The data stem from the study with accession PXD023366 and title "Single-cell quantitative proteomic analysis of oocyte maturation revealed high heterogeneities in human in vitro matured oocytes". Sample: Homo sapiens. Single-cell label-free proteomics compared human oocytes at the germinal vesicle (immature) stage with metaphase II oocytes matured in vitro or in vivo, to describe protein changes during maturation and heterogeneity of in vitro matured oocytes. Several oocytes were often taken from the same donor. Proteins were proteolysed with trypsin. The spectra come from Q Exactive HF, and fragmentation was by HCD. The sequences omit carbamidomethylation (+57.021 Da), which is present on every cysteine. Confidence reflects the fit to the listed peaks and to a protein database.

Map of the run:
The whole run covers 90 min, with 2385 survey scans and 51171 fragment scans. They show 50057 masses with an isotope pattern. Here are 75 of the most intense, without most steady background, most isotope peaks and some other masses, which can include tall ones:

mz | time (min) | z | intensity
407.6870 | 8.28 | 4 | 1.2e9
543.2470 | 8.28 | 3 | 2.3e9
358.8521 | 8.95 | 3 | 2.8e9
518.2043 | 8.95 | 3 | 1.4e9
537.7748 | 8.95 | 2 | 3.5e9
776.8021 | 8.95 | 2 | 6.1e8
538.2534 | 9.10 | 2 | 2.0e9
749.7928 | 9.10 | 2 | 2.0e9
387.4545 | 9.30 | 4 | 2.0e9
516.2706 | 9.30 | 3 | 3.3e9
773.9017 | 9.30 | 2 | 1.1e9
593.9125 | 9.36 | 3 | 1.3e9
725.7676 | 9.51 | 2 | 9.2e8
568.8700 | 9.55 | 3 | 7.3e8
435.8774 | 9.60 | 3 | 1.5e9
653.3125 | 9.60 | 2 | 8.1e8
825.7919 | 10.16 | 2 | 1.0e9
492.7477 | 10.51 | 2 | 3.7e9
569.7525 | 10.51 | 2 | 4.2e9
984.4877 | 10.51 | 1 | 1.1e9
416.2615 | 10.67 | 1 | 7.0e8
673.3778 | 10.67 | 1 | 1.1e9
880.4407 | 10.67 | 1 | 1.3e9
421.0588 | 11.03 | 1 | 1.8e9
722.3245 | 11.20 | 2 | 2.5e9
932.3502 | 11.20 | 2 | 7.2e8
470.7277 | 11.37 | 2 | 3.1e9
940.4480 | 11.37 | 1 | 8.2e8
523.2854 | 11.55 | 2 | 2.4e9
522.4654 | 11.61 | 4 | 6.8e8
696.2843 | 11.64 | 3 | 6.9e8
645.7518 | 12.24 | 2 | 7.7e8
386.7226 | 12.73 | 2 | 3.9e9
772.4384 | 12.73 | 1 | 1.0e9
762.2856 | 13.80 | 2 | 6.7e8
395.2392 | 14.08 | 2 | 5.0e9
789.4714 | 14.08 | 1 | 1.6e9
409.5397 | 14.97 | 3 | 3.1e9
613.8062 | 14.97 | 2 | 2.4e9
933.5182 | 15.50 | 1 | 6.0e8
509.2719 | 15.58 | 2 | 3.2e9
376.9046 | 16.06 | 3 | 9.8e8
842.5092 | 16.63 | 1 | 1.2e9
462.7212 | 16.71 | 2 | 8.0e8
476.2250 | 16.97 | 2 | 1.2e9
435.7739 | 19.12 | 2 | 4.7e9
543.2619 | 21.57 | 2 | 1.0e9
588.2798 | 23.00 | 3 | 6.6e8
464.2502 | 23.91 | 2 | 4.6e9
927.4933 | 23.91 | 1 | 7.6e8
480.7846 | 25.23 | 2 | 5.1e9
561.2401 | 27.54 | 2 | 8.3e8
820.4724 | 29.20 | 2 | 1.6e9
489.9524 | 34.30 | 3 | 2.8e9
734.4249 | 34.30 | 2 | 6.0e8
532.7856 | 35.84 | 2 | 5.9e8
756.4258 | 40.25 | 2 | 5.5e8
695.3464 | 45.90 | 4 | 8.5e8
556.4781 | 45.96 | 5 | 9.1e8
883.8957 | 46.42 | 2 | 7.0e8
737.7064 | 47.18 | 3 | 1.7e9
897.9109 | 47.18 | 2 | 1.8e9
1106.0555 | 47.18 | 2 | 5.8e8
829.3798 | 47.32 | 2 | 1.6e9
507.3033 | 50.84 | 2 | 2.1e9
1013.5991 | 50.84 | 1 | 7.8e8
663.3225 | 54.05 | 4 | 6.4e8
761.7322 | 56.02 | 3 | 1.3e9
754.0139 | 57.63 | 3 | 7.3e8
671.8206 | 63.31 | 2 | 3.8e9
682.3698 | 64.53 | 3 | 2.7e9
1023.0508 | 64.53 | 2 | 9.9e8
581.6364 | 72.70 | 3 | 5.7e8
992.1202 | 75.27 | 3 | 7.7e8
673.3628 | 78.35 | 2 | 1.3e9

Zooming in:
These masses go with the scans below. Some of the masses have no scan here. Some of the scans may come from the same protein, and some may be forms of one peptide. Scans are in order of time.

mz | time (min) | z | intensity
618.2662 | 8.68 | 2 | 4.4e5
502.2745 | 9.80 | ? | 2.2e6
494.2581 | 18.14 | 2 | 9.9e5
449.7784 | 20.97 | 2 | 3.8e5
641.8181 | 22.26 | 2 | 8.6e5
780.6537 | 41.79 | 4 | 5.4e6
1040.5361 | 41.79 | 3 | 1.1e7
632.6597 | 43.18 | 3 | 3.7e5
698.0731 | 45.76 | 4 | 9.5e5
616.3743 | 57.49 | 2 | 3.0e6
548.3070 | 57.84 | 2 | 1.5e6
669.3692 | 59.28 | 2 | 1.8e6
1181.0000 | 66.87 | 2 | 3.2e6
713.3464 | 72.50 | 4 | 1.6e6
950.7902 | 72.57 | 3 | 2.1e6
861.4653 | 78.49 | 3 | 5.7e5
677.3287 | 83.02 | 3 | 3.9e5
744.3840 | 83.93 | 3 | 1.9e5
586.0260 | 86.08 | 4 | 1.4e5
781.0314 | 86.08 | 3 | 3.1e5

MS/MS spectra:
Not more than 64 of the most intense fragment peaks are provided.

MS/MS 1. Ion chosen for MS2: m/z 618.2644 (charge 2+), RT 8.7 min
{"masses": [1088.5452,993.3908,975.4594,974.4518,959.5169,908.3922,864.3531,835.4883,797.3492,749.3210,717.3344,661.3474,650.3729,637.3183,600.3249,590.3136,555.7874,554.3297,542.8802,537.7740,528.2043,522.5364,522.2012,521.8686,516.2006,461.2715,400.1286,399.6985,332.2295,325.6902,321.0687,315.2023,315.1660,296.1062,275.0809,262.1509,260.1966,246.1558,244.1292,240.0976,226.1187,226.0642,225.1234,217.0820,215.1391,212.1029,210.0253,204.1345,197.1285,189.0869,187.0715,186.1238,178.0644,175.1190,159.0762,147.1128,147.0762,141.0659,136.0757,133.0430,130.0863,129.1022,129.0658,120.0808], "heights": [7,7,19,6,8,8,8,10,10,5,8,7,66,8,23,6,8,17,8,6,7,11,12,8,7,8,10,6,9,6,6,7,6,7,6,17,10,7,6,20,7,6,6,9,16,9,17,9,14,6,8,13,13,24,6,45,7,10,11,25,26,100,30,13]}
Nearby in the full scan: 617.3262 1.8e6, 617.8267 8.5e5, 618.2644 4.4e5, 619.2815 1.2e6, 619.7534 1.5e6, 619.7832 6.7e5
Fragment assignments: [(147.1128, "y1+"), (749.3210, "y6+"), (864.3531, "y7+"), (993.3908, "y8+"), (129.1022, "y1-H2O+"), (130.0863, "y1-NH3+"), (244.1292, "y2-NH3+"), (315.1660, "y3-NH3+"), (225.1234, "b2-H2O+"), (215.1391, "a2+"), (133.0430, "Imm-C(cam)")]
Ranking:
1) ELEDCEQANK (90%)
Protein: ERO1-like protein beta (ERO1B, Q86YB8)

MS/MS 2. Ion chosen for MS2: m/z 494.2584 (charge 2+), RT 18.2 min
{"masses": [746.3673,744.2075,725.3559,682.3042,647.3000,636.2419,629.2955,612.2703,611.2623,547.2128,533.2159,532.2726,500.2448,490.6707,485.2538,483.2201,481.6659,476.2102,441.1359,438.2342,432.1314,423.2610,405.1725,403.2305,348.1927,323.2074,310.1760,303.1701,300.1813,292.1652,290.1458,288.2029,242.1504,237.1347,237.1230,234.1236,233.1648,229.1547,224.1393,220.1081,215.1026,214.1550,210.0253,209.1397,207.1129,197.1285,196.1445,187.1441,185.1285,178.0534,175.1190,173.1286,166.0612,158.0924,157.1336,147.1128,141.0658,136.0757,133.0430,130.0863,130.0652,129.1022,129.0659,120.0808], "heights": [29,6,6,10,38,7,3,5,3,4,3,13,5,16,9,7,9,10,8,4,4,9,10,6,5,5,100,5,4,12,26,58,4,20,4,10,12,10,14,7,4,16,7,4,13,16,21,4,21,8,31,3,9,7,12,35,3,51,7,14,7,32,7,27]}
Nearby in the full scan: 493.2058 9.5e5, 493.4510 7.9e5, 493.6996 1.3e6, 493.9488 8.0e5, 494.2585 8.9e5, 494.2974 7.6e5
Fragment assignments: [(175.1190, "y1+"), (290.1458, "y2+"), (403.2305, "y3+"), (647.3000, "y5+"), (746.3673, "y6+"), (242.1504, "b2+"), (158.0924, "y1-NH3+"), (500.2448, "y4-H2O+"), (629.2955, "y5-H2O+"), (224.1393, "b2-H2O+"), (323.2074, "b3-H2O+"), (214.1550, "a2+"), (485.2538, "prec-H2O++")]
Ranking:
1) QLVEDLDR (95%)
Protein: Fibroblast growth factor receptor 3 (FGFR3, P22607) (or a close relative)

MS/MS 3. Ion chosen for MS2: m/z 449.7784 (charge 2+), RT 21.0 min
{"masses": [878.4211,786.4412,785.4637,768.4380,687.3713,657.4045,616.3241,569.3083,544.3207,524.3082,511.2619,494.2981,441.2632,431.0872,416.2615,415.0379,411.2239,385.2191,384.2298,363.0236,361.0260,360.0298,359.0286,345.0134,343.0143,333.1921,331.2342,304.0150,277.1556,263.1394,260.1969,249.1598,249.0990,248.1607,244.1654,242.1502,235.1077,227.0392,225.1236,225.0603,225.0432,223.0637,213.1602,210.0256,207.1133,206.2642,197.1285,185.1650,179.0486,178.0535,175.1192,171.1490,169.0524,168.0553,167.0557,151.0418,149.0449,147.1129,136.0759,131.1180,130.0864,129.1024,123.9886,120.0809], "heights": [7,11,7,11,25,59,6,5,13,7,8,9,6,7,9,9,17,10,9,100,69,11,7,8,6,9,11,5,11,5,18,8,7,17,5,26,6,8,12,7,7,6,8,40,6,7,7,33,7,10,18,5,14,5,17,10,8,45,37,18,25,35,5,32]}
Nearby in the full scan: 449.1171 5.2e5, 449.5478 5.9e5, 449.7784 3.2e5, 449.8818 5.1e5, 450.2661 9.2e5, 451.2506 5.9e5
Fragment assignments: [(175.1192, "y1+"), (416.2615, "y3+"), (544.3207, "y4+"), (657.4045, "y5+"), (785.4637, "y6+"), (242.1502, "b2+"), (768.4380, "y6-NH3+"), (225.1236, "b2-NH3+"), (441.2632, "prec-NH3++")]
Ranking:
1) LQLQLQR (95%)
Protein: IQ calmodulin-binding motif-containing protein 1 (IQCB1, Q15051) (or a close relative)

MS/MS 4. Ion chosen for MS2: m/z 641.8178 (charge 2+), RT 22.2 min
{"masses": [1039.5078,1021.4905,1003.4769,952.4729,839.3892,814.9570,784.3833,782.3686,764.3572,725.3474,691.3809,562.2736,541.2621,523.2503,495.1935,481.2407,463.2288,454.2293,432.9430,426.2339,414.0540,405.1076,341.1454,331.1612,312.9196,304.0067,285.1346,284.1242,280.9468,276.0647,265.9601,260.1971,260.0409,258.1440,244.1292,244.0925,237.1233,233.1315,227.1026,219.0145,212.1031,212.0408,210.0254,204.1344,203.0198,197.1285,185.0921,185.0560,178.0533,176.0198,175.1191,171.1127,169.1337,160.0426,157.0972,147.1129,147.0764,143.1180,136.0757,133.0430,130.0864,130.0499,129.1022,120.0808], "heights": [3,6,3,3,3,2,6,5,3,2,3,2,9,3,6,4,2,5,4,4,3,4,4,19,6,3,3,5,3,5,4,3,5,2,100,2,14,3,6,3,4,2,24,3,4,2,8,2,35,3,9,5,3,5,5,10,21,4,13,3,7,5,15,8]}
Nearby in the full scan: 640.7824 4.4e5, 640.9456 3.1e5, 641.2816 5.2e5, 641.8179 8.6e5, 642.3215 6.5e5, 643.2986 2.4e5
Fragment assignments: [(147.0764, "y1+"), (244.1292, "y2+"), (331.1612, "y3+"), (784.3833, "y8+"), (171.1127, "b2+"), (258.1440, "b3+"), (782.3686, "b9+"), (839.3892, "b10+"), (952.4729, "b11+"), (1039.5078, "b12+"), (130.0499, "y1-NH3+"), (227.1026, "y2-NH3+"), (426.2339, "y4-H2O+"), (481.2407, "b6-H2O+"), (764.3572, "b9-H2O+"), (1021.4905, "b12-H2O+"), (143.1180, "a2+"), (157.0972, "internal PS-CO"), (185.0921, "internal PS"), (244.0925, "internal GEG"), (284.1242, "internal PGE"), (341.1454, "internal PGEG"), (454.2293, "internal PGEGI"), (541.2621, "internal PGEGIS")]
Ranking:
1) VASGPSPGEGISPQ (99%)
Protein: Major vault protein (MVP, Q14764)

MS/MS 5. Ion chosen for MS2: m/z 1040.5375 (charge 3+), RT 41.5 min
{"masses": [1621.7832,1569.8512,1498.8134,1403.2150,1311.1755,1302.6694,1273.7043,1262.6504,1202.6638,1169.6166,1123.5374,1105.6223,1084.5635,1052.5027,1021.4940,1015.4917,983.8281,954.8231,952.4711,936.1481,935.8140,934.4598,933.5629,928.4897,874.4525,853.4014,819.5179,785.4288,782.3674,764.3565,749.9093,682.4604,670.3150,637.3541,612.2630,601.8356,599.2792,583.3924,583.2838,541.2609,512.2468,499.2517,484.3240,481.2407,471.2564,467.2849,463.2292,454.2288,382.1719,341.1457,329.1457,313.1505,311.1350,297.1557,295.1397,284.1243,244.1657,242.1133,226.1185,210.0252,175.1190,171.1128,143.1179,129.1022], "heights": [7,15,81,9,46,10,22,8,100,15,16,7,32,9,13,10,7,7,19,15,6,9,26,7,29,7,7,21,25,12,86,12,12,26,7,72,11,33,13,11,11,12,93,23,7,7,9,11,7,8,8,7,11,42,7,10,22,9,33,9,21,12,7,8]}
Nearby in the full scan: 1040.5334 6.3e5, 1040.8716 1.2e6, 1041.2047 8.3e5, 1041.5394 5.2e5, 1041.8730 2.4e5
Compared with scan 4, the neutral mass is about 1836.97 Da heavier. Shared peaks include scan 4's b2+, b9+ and b11+.
Fragment assignments: [(175.1190, "y1+"), (484.3240, "y4+"), (583.3924, "y5+"), (682.4604, "y6+"), (819.5179, "y7+"), (933.5629, "y8+"), (467.2849, "y8++"), (1202.6638, "y11+"), (601.8356, "y11++"), (1273.7043, "y12+"), (637.3541, "y12++"), (1498.8134, "y14+"), (749.9093, "y14++"), (1569.8512, "y15+"), (785.4288, "y15++"), (928.4897, "y18++"), (1084.5635, "y21++"), (1169.6166, "y23++"), (1262.6504, "y25++"), (1311.1755, "y26++"), (1403.2150, "y28++"), (954.8231, "y29+++"), (983.8281, "y30+++"), (171.1128, "b2+"), (499.2517, "b6+"), (782.3674, "b9+"), (952.4711, "b11+"), (1621.7832, "b18+"), (1302.6694, "y26-NH3++"), (297.1557, "b4-H2O+"), (481.2407, "b6-H2O+"), (764.3565, "b9-H2O+"), (934.4598, "b11-H2O+"), (1021.4940, "b12-H2O+"), (143.1179, "a2+"), (471.2564, "a6+"), (226.1185, "internal PQ"), (242.1133, "internal SGP"), (284.1243, "internal PGE"), (295.1397, "internal SPQ-H2O"), (313.1505, "internal SPQ"), (329.1457, "internal SGPS"), (341.1457, "internal PGEG"), (454.2288, "internal PGEGI"), (512.2468, "internal PQSAQ"), (541.2609, "internal PGEGIS"), (583.2838, "internal PQSAQA")]
Ranking:
1) VASGPSPGEGISPQSAQAPQAPGDNHVVPVLR (99%)
Protein: Major vault protein (MVP, Q14764)

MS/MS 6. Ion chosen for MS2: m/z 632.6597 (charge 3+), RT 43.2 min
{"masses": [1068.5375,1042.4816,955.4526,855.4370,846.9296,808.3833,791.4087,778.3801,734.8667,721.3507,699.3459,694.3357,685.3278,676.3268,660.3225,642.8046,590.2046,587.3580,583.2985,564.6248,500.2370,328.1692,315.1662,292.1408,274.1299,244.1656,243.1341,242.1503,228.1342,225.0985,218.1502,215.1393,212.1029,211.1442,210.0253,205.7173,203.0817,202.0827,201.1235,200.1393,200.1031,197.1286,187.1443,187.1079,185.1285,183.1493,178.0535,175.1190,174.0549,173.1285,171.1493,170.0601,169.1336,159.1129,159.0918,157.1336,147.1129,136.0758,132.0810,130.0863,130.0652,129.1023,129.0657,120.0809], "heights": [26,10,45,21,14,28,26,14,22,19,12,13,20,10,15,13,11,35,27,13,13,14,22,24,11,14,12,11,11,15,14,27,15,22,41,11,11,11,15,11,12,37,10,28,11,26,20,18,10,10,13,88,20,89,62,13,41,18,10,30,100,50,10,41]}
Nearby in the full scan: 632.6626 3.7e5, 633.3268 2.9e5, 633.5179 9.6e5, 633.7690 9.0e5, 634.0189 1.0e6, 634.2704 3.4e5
Fragment assignments: [(147.1129, "y1+"), (218.1502, "y2+"), (642.8046, "y12++"), (699.3459, "y13++"), (734.8667, "y14++"), (791.4087, "y15++"), (855.4370, "y16++"), (187.1079, "b2+"), (315.1662, "b3+"), (129.1023, "y1-H2O+"), (130.0863, "y1-NH3+"), (200.1393, "y2-H2O+"), (201.1235, "y2-NH3+"), (846.9296, "y16-NH3++"), (159.1129, "a2+")]
Ranking:
1) SVQLAIEITTNSQEAAAK + a sodium ion in place of a proton (+21.982 Da) (site open) (40%)
Protein: Major vault protein (MVP, Q14764), if the peptide is right

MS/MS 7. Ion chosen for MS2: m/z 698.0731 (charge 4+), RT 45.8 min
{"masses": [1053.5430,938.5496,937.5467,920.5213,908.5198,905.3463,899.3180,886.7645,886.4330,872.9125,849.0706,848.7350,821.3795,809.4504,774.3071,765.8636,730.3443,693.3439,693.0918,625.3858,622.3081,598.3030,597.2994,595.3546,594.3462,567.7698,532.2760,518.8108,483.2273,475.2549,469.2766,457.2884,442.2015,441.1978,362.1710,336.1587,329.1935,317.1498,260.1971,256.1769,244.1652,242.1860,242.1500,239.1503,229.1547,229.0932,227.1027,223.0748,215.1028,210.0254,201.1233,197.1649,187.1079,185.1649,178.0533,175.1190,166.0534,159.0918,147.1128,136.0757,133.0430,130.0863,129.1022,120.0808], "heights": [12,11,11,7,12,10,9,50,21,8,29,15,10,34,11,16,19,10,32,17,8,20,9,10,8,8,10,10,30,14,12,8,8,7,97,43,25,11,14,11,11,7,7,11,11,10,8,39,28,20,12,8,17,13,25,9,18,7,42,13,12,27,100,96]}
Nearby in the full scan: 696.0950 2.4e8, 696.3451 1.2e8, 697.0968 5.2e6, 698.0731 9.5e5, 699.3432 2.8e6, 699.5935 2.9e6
Fragment assignments: [(175.1190, "y1+"), (329.1935, "y3+"), (457.2884, "y4+"), (594.3462, "y5+"), (622.3081, "y10++"), (730.3443, "y12++"), (765.8636, "y13++"), (886.4330, "y15++"), (242.1500, "b2+"), (774.3071, "b6+"), (905.3463, "b7+"), (821.3795, "y14-NH3++"), (133.0430, "Imm-C(cam)"), (136.0757, "Imm-Y")]
Ranking:
1) QLDQCEMILQASEYEDLEHKPGR (90%)
Protein: 5'-deoxynucleotidase HDDC2 (HDDC2, Q7Z4H3)

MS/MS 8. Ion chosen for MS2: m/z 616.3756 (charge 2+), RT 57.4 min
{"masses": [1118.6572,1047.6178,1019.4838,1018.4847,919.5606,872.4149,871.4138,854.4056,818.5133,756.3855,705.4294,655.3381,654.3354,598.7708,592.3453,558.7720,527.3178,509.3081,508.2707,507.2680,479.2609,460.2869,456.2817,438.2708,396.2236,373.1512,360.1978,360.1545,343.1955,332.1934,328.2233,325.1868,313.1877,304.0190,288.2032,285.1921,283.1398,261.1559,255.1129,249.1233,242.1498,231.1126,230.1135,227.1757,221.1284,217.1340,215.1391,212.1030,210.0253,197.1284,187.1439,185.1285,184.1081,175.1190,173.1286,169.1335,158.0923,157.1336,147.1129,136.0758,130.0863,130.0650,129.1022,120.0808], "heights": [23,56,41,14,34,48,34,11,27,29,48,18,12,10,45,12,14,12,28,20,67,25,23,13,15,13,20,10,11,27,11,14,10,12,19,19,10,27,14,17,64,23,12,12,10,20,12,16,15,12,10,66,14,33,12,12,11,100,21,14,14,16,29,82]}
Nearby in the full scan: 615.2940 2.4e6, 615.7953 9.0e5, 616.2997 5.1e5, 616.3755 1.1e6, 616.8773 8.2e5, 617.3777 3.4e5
Fragment assignments: [(147.1129, "y1+"), (261.1559, "y2+"), (332.1934, "y3+"), (479.2609, "y4+"), (592.3453, "y5+"), (705.4294, "y6+"), (818.5133, "y7+"), (919.5606, "y8+"), (460.2869, "y8++"), (1047.6178, "y10+"), (1118.6572, "y11+"), (185.1285, "b2+"), (242.1498, "b3+"), (313.1877, "b4+"), (527.3178, "b6+"), (129.1022, "y1-H2O+"), (130.0863, "y1-NH3+"), (396.2236, "b5-H2O+"), (509.3081, "b6-H2O+"), (157.1336, "a2+"), (285.1921, "a4+"), (187.1439, "internal TL-CO"), (197.1284, "internal TL-H2O"), (212.1030, "internal GAT-H2O"), (215.1391, "internal TL"), (227.1757, "internal LL"), (230.1135, "internal GAT"), (328.2233, "internal TLL"), (343.1955, "internal GATL"), (120.0808, "Imm-F")]
Ranking:
1) LAGATLLIFANK (99%)
Protein: ADP-ribosylation factor-like protein 2 (ARL2, P36404)

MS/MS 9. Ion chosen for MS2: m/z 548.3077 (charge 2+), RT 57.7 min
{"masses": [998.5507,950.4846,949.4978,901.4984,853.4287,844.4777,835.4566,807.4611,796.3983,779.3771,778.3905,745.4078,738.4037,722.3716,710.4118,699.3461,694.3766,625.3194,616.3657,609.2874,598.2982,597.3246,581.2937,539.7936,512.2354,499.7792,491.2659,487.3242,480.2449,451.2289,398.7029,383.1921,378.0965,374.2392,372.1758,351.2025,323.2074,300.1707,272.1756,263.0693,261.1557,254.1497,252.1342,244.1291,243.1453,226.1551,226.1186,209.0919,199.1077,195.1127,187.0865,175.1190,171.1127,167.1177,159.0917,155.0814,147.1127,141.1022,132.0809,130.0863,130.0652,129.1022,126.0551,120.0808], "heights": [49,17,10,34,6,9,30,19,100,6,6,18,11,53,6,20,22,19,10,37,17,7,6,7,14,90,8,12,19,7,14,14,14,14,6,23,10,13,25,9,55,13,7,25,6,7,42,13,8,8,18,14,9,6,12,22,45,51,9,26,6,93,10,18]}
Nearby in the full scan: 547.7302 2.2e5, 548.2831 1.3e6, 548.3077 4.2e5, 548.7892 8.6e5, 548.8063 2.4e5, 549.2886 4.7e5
Fragment assignments: [(147.1127, "y1+"), (261.1557, "y2+"), (374.2392, "y3+"), (487.3242, "y4+"), (616.3657, "y5+"), (745.4078, "y6+"), (844.4777, "y7+"), (901.4984, "y8+"), (998.5507, "y9+"), (499.7792, "y9++"), (195.1127, "b2+"), (252.1342, "b3+"), (351.2025, "b4+"), (480.2449, "b5+"), (609.2874, "b6+"), (722.3716, "b7+"), (835.4566, "b8+"), (949.4978, "b9+"), (129.1022, "y1-H2O+"), (130.0863, "y1-NH3+"), (243.1453, "y2-H2O+"), (244.1291, "y2-NH3+"), (300.1707, "y5-NH3++"), (491.2659, "y9-NH3++"), (167.1177, "a2+"), (323.2074, "a4+"), (581.2937, "a6+"), (694.3766, "a7+"), (807.4611, "a8+"), (539.7936, "prec-NH3++"), (155.0814, "internal PG"), (254.1497, "internal PGV"), (372.1758, "internal EEL"), (383.1921, "internal PGVE"), (512.2354, "internal PGVEE"), (625.3194, "internal PGVEEL")]
Ranking:
1) PPGVEELLNK (99%)
Protein: Major vault protein (MVP, Q14764)

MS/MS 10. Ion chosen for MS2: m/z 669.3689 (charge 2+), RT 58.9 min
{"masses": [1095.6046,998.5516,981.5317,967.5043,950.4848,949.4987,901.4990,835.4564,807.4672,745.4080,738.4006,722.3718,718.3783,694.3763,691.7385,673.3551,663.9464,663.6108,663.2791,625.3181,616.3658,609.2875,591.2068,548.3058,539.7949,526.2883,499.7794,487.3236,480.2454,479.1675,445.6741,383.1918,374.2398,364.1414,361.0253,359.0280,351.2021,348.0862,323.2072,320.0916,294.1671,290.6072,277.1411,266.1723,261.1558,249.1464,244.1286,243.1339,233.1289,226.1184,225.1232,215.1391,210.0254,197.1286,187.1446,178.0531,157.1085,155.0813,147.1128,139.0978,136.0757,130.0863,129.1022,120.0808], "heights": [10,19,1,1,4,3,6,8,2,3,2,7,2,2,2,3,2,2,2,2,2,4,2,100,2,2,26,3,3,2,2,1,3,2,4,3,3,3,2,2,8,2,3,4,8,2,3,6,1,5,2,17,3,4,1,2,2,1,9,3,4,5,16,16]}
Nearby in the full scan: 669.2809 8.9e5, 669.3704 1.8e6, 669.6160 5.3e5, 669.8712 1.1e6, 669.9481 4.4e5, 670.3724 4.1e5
Relative to scan 9, this peptide measures about 242.12 Da heavier. Shared peaks include scan 9's y2+, y3+, y4+, y5+, y6+, y8+, y9+ and y9++. Shifted by that mass: scan 9's b5+ to 722.3718 (b7+ here).
Fragment assignments: [(147.1128, "y1+"), (261.1558, "y2+"), (374.2398, "y3+"), (487.3236, "y4+"), (616.3658, "y5+"), (745.4080, "y6+"), (901.4990, "y8+"), (998.5516, "y9+"), (499.7794, "y9++"), (1095.6046, "y10+"), (548.3058, "y10++"), (243.1339, "b2+"), (722.3718, "b7+"), (129.1022, "y1-H2O+"), (130.0863, "y1-NH3+"), (244.1286, "y2-NH3+"), (981.5317, "y9-NH3+"), (539.7949, "y10-NH3++"), (225.1232, "b2-H2O+"), (215.1391, "a2+"), (694.3763, "a7+"), (155.0813, "internal PG"), (351.2021, "internal PPGV"), (383.1918, "internal PGVE"), (480.2454, "internal PPGVE"), (609.2875, "internal PPGVEE"), (625.3181, "internal PGVEEL")]
Ranking:
1) ELPPGVEELLNK (99%)
Protein: Major vault protein (MVP, Q14764)

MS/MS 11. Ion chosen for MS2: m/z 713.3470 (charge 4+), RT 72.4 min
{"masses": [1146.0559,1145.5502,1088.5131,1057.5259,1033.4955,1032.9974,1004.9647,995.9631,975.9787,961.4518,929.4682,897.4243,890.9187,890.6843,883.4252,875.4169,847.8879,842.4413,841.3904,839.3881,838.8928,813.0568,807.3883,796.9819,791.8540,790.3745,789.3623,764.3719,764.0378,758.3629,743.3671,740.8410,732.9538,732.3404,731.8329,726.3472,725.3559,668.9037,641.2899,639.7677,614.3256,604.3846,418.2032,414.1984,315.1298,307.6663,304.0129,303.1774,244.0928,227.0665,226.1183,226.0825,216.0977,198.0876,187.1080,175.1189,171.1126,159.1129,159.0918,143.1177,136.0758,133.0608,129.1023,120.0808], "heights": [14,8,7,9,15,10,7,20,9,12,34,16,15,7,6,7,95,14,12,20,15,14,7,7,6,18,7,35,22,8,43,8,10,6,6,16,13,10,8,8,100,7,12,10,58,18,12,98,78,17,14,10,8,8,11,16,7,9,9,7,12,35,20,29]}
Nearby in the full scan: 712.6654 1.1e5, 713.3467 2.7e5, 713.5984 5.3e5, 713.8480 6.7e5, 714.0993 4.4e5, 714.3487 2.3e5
Fragment assignments: [(175.1189, "y1+"), (303.1774, "y2+"), (418.2032, "y3+"), (614.3256, "y5+"), (307.6663, "y5++"), (743.3671, "y6+"), (842.4413, "y7+"), (929.4682, "y8+"), (1057.5259, "y9+"), (791.8540, "y14++"), (841.3904, "y15++"), (890.9187, "y16++"), (975.9787, "y18++"), (1032.9974, "y19++"), (1145.5502, "y21++"), (244.0928, "b2+"), (315.1298, "b3+"), (414.1984, "b4+"), (725.3559, "y6-H2O+"), (726.3472, "y6-NH3+"), (1088.5131, "y20-NH3++"), (226.0825, "b2-H2O+"), (227.0665, "b2-NH3+"), (641.2899, "b6-NH3+"), (216.0977, "a2+"), (143.1177, "internal AV-CO"), (159.1129, "internal VS-CO"), (171.1126, "internal AV"), (187.1080, "internal VS"), (226.1183, "internal PQ"), (120.0808, "Imm-F"), (1033.4955, "y19++ isotope"), (1146.0559, "y21++ isotope")]
Ranking:
1) DQAVFPQNGLVVSSVDVQSVEPVDQR, carrying a calcium ion in place of two protons (+37.947 Da) at an undetermined site (90%)
Protein: Major vault protein (MVP, Q14764)

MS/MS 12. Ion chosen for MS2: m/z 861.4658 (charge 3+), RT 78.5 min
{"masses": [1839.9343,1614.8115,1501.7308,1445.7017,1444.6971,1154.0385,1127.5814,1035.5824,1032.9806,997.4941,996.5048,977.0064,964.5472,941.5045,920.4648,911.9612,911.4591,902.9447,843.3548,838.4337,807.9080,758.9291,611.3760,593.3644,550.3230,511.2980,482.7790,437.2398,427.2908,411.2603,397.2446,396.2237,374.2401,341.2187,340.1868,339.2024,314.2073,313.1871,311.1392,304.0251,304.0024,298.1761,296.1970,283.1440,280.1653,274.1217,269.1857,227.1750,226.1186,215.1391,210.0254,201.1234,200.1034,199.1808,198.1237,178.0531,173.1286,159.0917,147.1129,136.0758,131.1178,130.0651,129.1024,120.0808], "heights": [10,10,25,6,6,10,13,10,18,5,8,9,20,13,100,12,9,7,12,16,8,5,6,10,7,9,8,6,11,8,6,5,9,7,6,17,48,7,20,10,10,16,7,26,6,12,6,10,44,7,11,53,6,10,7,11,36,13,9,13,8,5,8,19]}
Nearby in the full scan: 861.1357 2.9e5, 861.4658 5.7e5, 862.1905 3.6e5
Fragment assignments: [(147.1129, "y1+"), (374.2401, "y3+"), (511.2980, "y4+"), (941.5045, "y8+"), (1127.5814, "y9+"), (1444.6971, "y12+"), (1501.7308, "y13+"), (1614.8115, "y14+"), (807.9080, "y14++"), (1839.9343, "y16+"), (920.4648, "y16++"), (977.0064, "y17++"), (201.1234, "b2+"), (314.2073, "b3+"), (427.2908, "b4+"), (129.1024, "y1-H2O+"), (911.4591, "y16-H2O++"), (296.1970, "b3-H2O+"), (611.3760, "b6-H2O+"), (173.1286, "a2+"), (198.1237, "internal PQ-CO"), (199.1808, "internal LL-CO"), (215.1391, "internal LT"), (226.1186, "internal PQ"), (227.1750, "internal LL"), (339.2024, "internal IPQ"), (396.2237, "internal PQIG"), (159.0917, "Imm-W"), (911.9612, "y16-H2O++ isotope"), (1445.7017, "y12+ isotope")]
Ranking:
1) SLLLTTIPQIGSTEWSETLHNLK with an M+1 precursor (90%)
Protein: S-methyl-5'-thioadenosine phosphorylase (MTAP, Q13126)

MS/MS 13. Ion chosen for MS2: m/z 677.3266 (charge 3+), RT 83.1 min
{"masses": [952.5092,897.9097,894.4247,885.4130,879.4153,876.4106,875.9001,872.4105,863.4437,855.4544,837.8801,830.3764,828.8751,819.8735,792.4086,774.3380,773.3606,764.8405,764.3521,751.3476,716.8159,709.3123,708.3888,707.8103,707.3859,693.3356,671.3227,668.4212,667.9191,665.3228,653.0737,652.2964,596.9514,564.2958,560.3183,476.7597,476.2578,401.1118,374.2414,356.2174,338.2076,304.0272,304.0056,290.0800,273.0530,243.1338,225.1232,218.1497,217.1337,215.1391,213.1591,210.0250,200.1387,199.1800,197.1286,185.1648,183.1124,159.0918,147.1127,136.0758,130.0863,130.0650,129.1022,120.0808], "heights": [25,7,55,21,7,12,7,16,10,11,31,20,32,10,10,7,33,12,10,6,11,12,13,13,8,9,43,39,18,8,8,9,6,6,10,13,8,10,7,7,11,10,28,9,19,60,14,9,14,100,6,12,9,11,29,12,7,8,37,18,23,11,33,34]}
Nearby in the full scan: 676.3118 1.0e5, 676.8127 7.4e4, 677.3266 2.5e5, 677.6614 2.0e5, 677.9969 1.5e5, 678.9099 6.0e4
Fragment assignments: [(147.1127, "y1+"), (218.1497, "y2+"), (564.2958, "y6+"), (693.3356, "y7+"), (792.4086, "y8+"), (863.4437, "y9+"), (716.8159, "y14++"), (773.3606, "y15++"), (837.8801, "y16++"), (894.4247, "y17++"), (243.1338, "b2+"), (356.2174, "b3+"), (129.1022, "y1-H2O+"), (130.0863, "y1-NH3+"), (200.1387, "y2-H2O+"), (707.8103, "y14-H2O++"), (764.3521, "y15-H2O++"), (764.8405, "y15-NH3++"), (828.8751, "y16-H2O++"), (885.4130, "y17-H2O++"), (225.1232, "b2-H2O+"), (338.2076, "b3-H2O+"), (215.1391, "a2+"), (671.3227, "prec-H2O+++")]
Ranking:
1) ELLELEALSMAVESTGTAK, carrying a calcium ion in place of two protons (+37.947 Da) at an undetermined site (90%)
Protein: Major vault protein (MVP, Q14764)

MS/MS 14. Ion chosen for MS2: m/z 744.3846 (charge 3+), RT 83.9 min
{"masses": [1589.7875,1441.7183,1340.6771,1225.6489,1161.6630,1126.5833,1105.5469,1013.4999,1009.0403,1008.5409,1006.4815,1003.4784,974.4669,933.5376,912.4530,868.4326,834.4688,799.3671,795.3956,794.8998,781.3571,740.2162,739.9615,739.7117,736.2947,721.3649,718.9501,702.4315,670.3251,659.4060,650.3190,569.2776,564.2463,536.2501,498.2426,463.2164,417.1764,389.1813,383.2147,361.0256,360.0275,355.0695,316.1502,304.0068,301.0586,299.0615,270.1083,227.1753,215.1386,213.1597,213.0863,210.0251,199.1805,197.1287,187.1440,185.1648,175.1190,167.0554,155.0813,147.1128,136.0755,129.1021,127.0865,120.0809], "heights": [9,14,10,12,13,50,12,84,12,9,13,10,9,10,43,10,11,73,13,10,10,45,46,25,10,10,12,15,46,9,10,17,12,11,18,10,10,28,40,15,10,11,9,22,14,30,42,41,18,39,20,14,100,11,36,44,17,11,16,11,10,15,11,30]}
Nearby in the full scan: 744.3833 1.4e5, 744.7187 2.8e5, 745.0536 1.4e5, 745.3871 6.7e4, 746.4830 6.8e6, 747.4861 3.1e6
Fragment assignments: [(175.1190, "y1+"), (383.2147, "y3+"), (498.2426, "y4+"), (569.2776, "y5+"), (670.3251, "y6+"), (799.3671, "y7+"), (912.4530, "y8+"), (1013.4999, "y9+"), (1126.5833, "y10+"), (1225.6489, "y11+"), (1340.6771, "y12+"), (1441.7183, "y13+"), (721.3649, "y13++"), (794.8998, "y14++"), (868.4326, "y15++"), (974.4669, "y17++"), (227.1753, "b2+"), (1006.4815, "b9+"), (1105.5469, "b10+"), (781.3571, "y7-H2O+"), (199.1805, "a2+"), (127.0865, "internal GP-CO"), (155.0813, "internal GP"), (185.1648, "internal VI-CO"), (187.1440, "internal IT-CO"), (197.1287, "internal IT-H2O"), (213.0863, "internal PD"), (213.1597, "internal VI"), (215.1386, "internal IT"), (270.1083, "internal GPD"), (316.1502, "internal TDV"), (417.1764, "internal GPDF"), (463.2164, "internal FTDV"), (120.0809, "Imm-F"), (795.3956, "y14++ isotope")]
Ranking:
1) LLGPDFFTDVITIETADHAR (99%)
Protein: Major vault protein (MVP, Q14764)

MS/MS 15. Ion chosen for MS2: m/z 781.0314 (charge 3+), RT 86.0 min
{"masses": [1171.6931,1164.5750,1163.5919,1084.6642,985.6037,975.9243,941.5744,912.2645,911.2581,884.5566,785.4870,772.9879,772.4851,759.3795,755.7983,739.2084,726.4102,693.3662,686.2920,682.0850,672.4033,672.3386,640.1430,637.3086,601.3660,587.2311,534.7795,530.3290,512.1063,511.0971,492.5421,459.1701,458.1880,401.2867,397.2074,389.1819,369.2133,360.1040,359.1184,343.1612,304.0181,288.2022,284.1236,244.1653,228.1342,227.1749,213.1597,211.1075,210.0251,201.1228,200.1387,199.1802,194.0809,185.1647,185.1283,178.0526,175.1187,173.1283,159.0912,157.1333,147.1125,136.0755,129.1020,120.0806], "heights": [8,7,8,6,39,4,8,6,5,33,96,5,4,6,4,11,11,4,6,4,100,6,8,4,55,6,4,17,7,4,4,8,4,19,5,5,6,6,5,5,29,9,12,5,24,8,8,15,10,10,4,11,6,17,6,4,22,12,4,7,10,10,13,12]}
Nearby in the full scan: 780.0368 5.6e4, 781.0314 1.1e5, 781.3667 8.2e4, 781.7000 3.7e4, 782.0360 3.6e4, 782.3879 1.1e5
Fragment assignments: [(175.1187, "y1+"), (288.2022, "y2+"), (401.2867, "y3+"), (530.3290, "y4+"), (601.3660, "y5+"), (672.4033, "y6+"), (785.4870, "y7+"), (884.5566, "y8+"), (985.6037, "y9+"), (1084.6642, "y10+"), (1171.6931, "y11+"), (228.1342, "b2+"), (343.1612, "b3+"), (458.1880, "b4+"), (640.1430, "b5+"), (739.2084, "b6+"), (911.2581, "b8+"), (211.1075, "b2-NH3+"), (200.1387, "a2+"), (157.1333, "internal LA-CO"), (173.1283, "internal VT-CO"), (185.1283, "internal LA"), (185.1647, "internal VL-CO"), (199.1802, "internal LL-CO"), (201.1228, "internal VT"), (213.1597, "internal VL"), (227.1749, "internal LL"), (359.1184, "internal QDD"), (912.2645, "b8+ isotope")]
Ranking:
1) VQDDEVGDGTTSVTVLAAELLR and an iron(III) ion in place of three protons (+52.911 Da), position not fixed by the fragments (90%)
Protein: T-complex protein 1 subunit beta (CCT2, P78371)

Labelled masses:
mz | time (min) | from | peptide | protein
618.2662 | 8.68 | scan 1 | ELEDCEQANK | ERO1B
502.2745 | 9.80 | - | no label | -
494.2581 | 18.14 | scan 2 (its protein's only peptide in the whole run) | QLVEDLDR | FGFR3 (or a close relative) (rests on one peptide)
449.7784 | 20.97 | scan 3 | LQLQLQR | IQCB1 (or a close relative)
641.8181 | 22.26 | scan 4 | VASGPSPGEGISPQ | MVP
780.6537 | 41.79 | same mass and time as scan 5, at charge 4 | VASGPSPGEGISPQSAQAPQAPGDNHVVPVLR | MVP
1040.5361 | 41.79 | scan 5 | VASGPSPGEGISPQSAQAPQAPGDNHVVPVLR | MVP
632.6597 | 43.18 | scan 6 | SVQLAIEITTNSQEAAAK plus a sodium ion in place of a proton (+21.982 Da), site not determined (only a guess) | MVP, if the peptide is right
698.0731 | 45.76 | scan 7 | QLDQCEMILQASEYEDLEHKPGR | HDDC2
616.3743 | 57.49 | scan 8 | LAGATLLIFANK | ARL2
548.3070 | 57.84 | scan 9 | PPGVEELLNK | MVP
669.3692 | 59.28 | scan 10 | ELPPGVEELLNK | MVP
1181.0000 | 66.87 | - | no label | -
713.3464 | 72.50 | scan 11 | DQAVFPQNGLVVSSVDVQSVEPVDQR and a calcium ion in place of two protons (+37.947 Da), position not fixed by the fragments | MVP
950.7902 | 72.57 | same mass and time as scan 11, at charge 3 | DQAVFPQNGLVVSSVDVQSVEPVDQR with a calcium ion in place of two protons (+37.947 Da); the site is not settled | MVP
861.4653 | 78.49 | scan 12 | SLLLTTIPQIGSTEWSETLHNLK with an M+1 precursor | MTAP
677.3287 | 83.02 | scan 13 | ELLELEALSMAVESTGTAK plus a calcium ion in place of two protons (+37.947 Da), site not determined | MVP
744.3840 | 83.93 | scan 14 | LLGPDFFTDVITIETADHAR | MVP
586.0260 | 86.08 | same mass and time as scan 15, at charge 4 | VQDDEVGDGTTSVTVLAAELLR with an iron(III) ion in place of three protons (+52.911 Da) (unlocalised) | CCT2
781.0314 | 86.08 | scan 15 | VQDDEVGDGTTSVTVLAAELLR plus an iron(III) ion in place of three protons (+52.911 Da), site not determined | CCT2

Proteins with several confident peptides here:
- Scans 4, 5, 9, 10, 11, 13 and 14: 7 peptides of Major vault protein (MVP, Q14764). These scans cover residues 418-429, 517-536, 624-649, 705-723 and 862-893 of its 893 residues. Scan 6 may belong here too.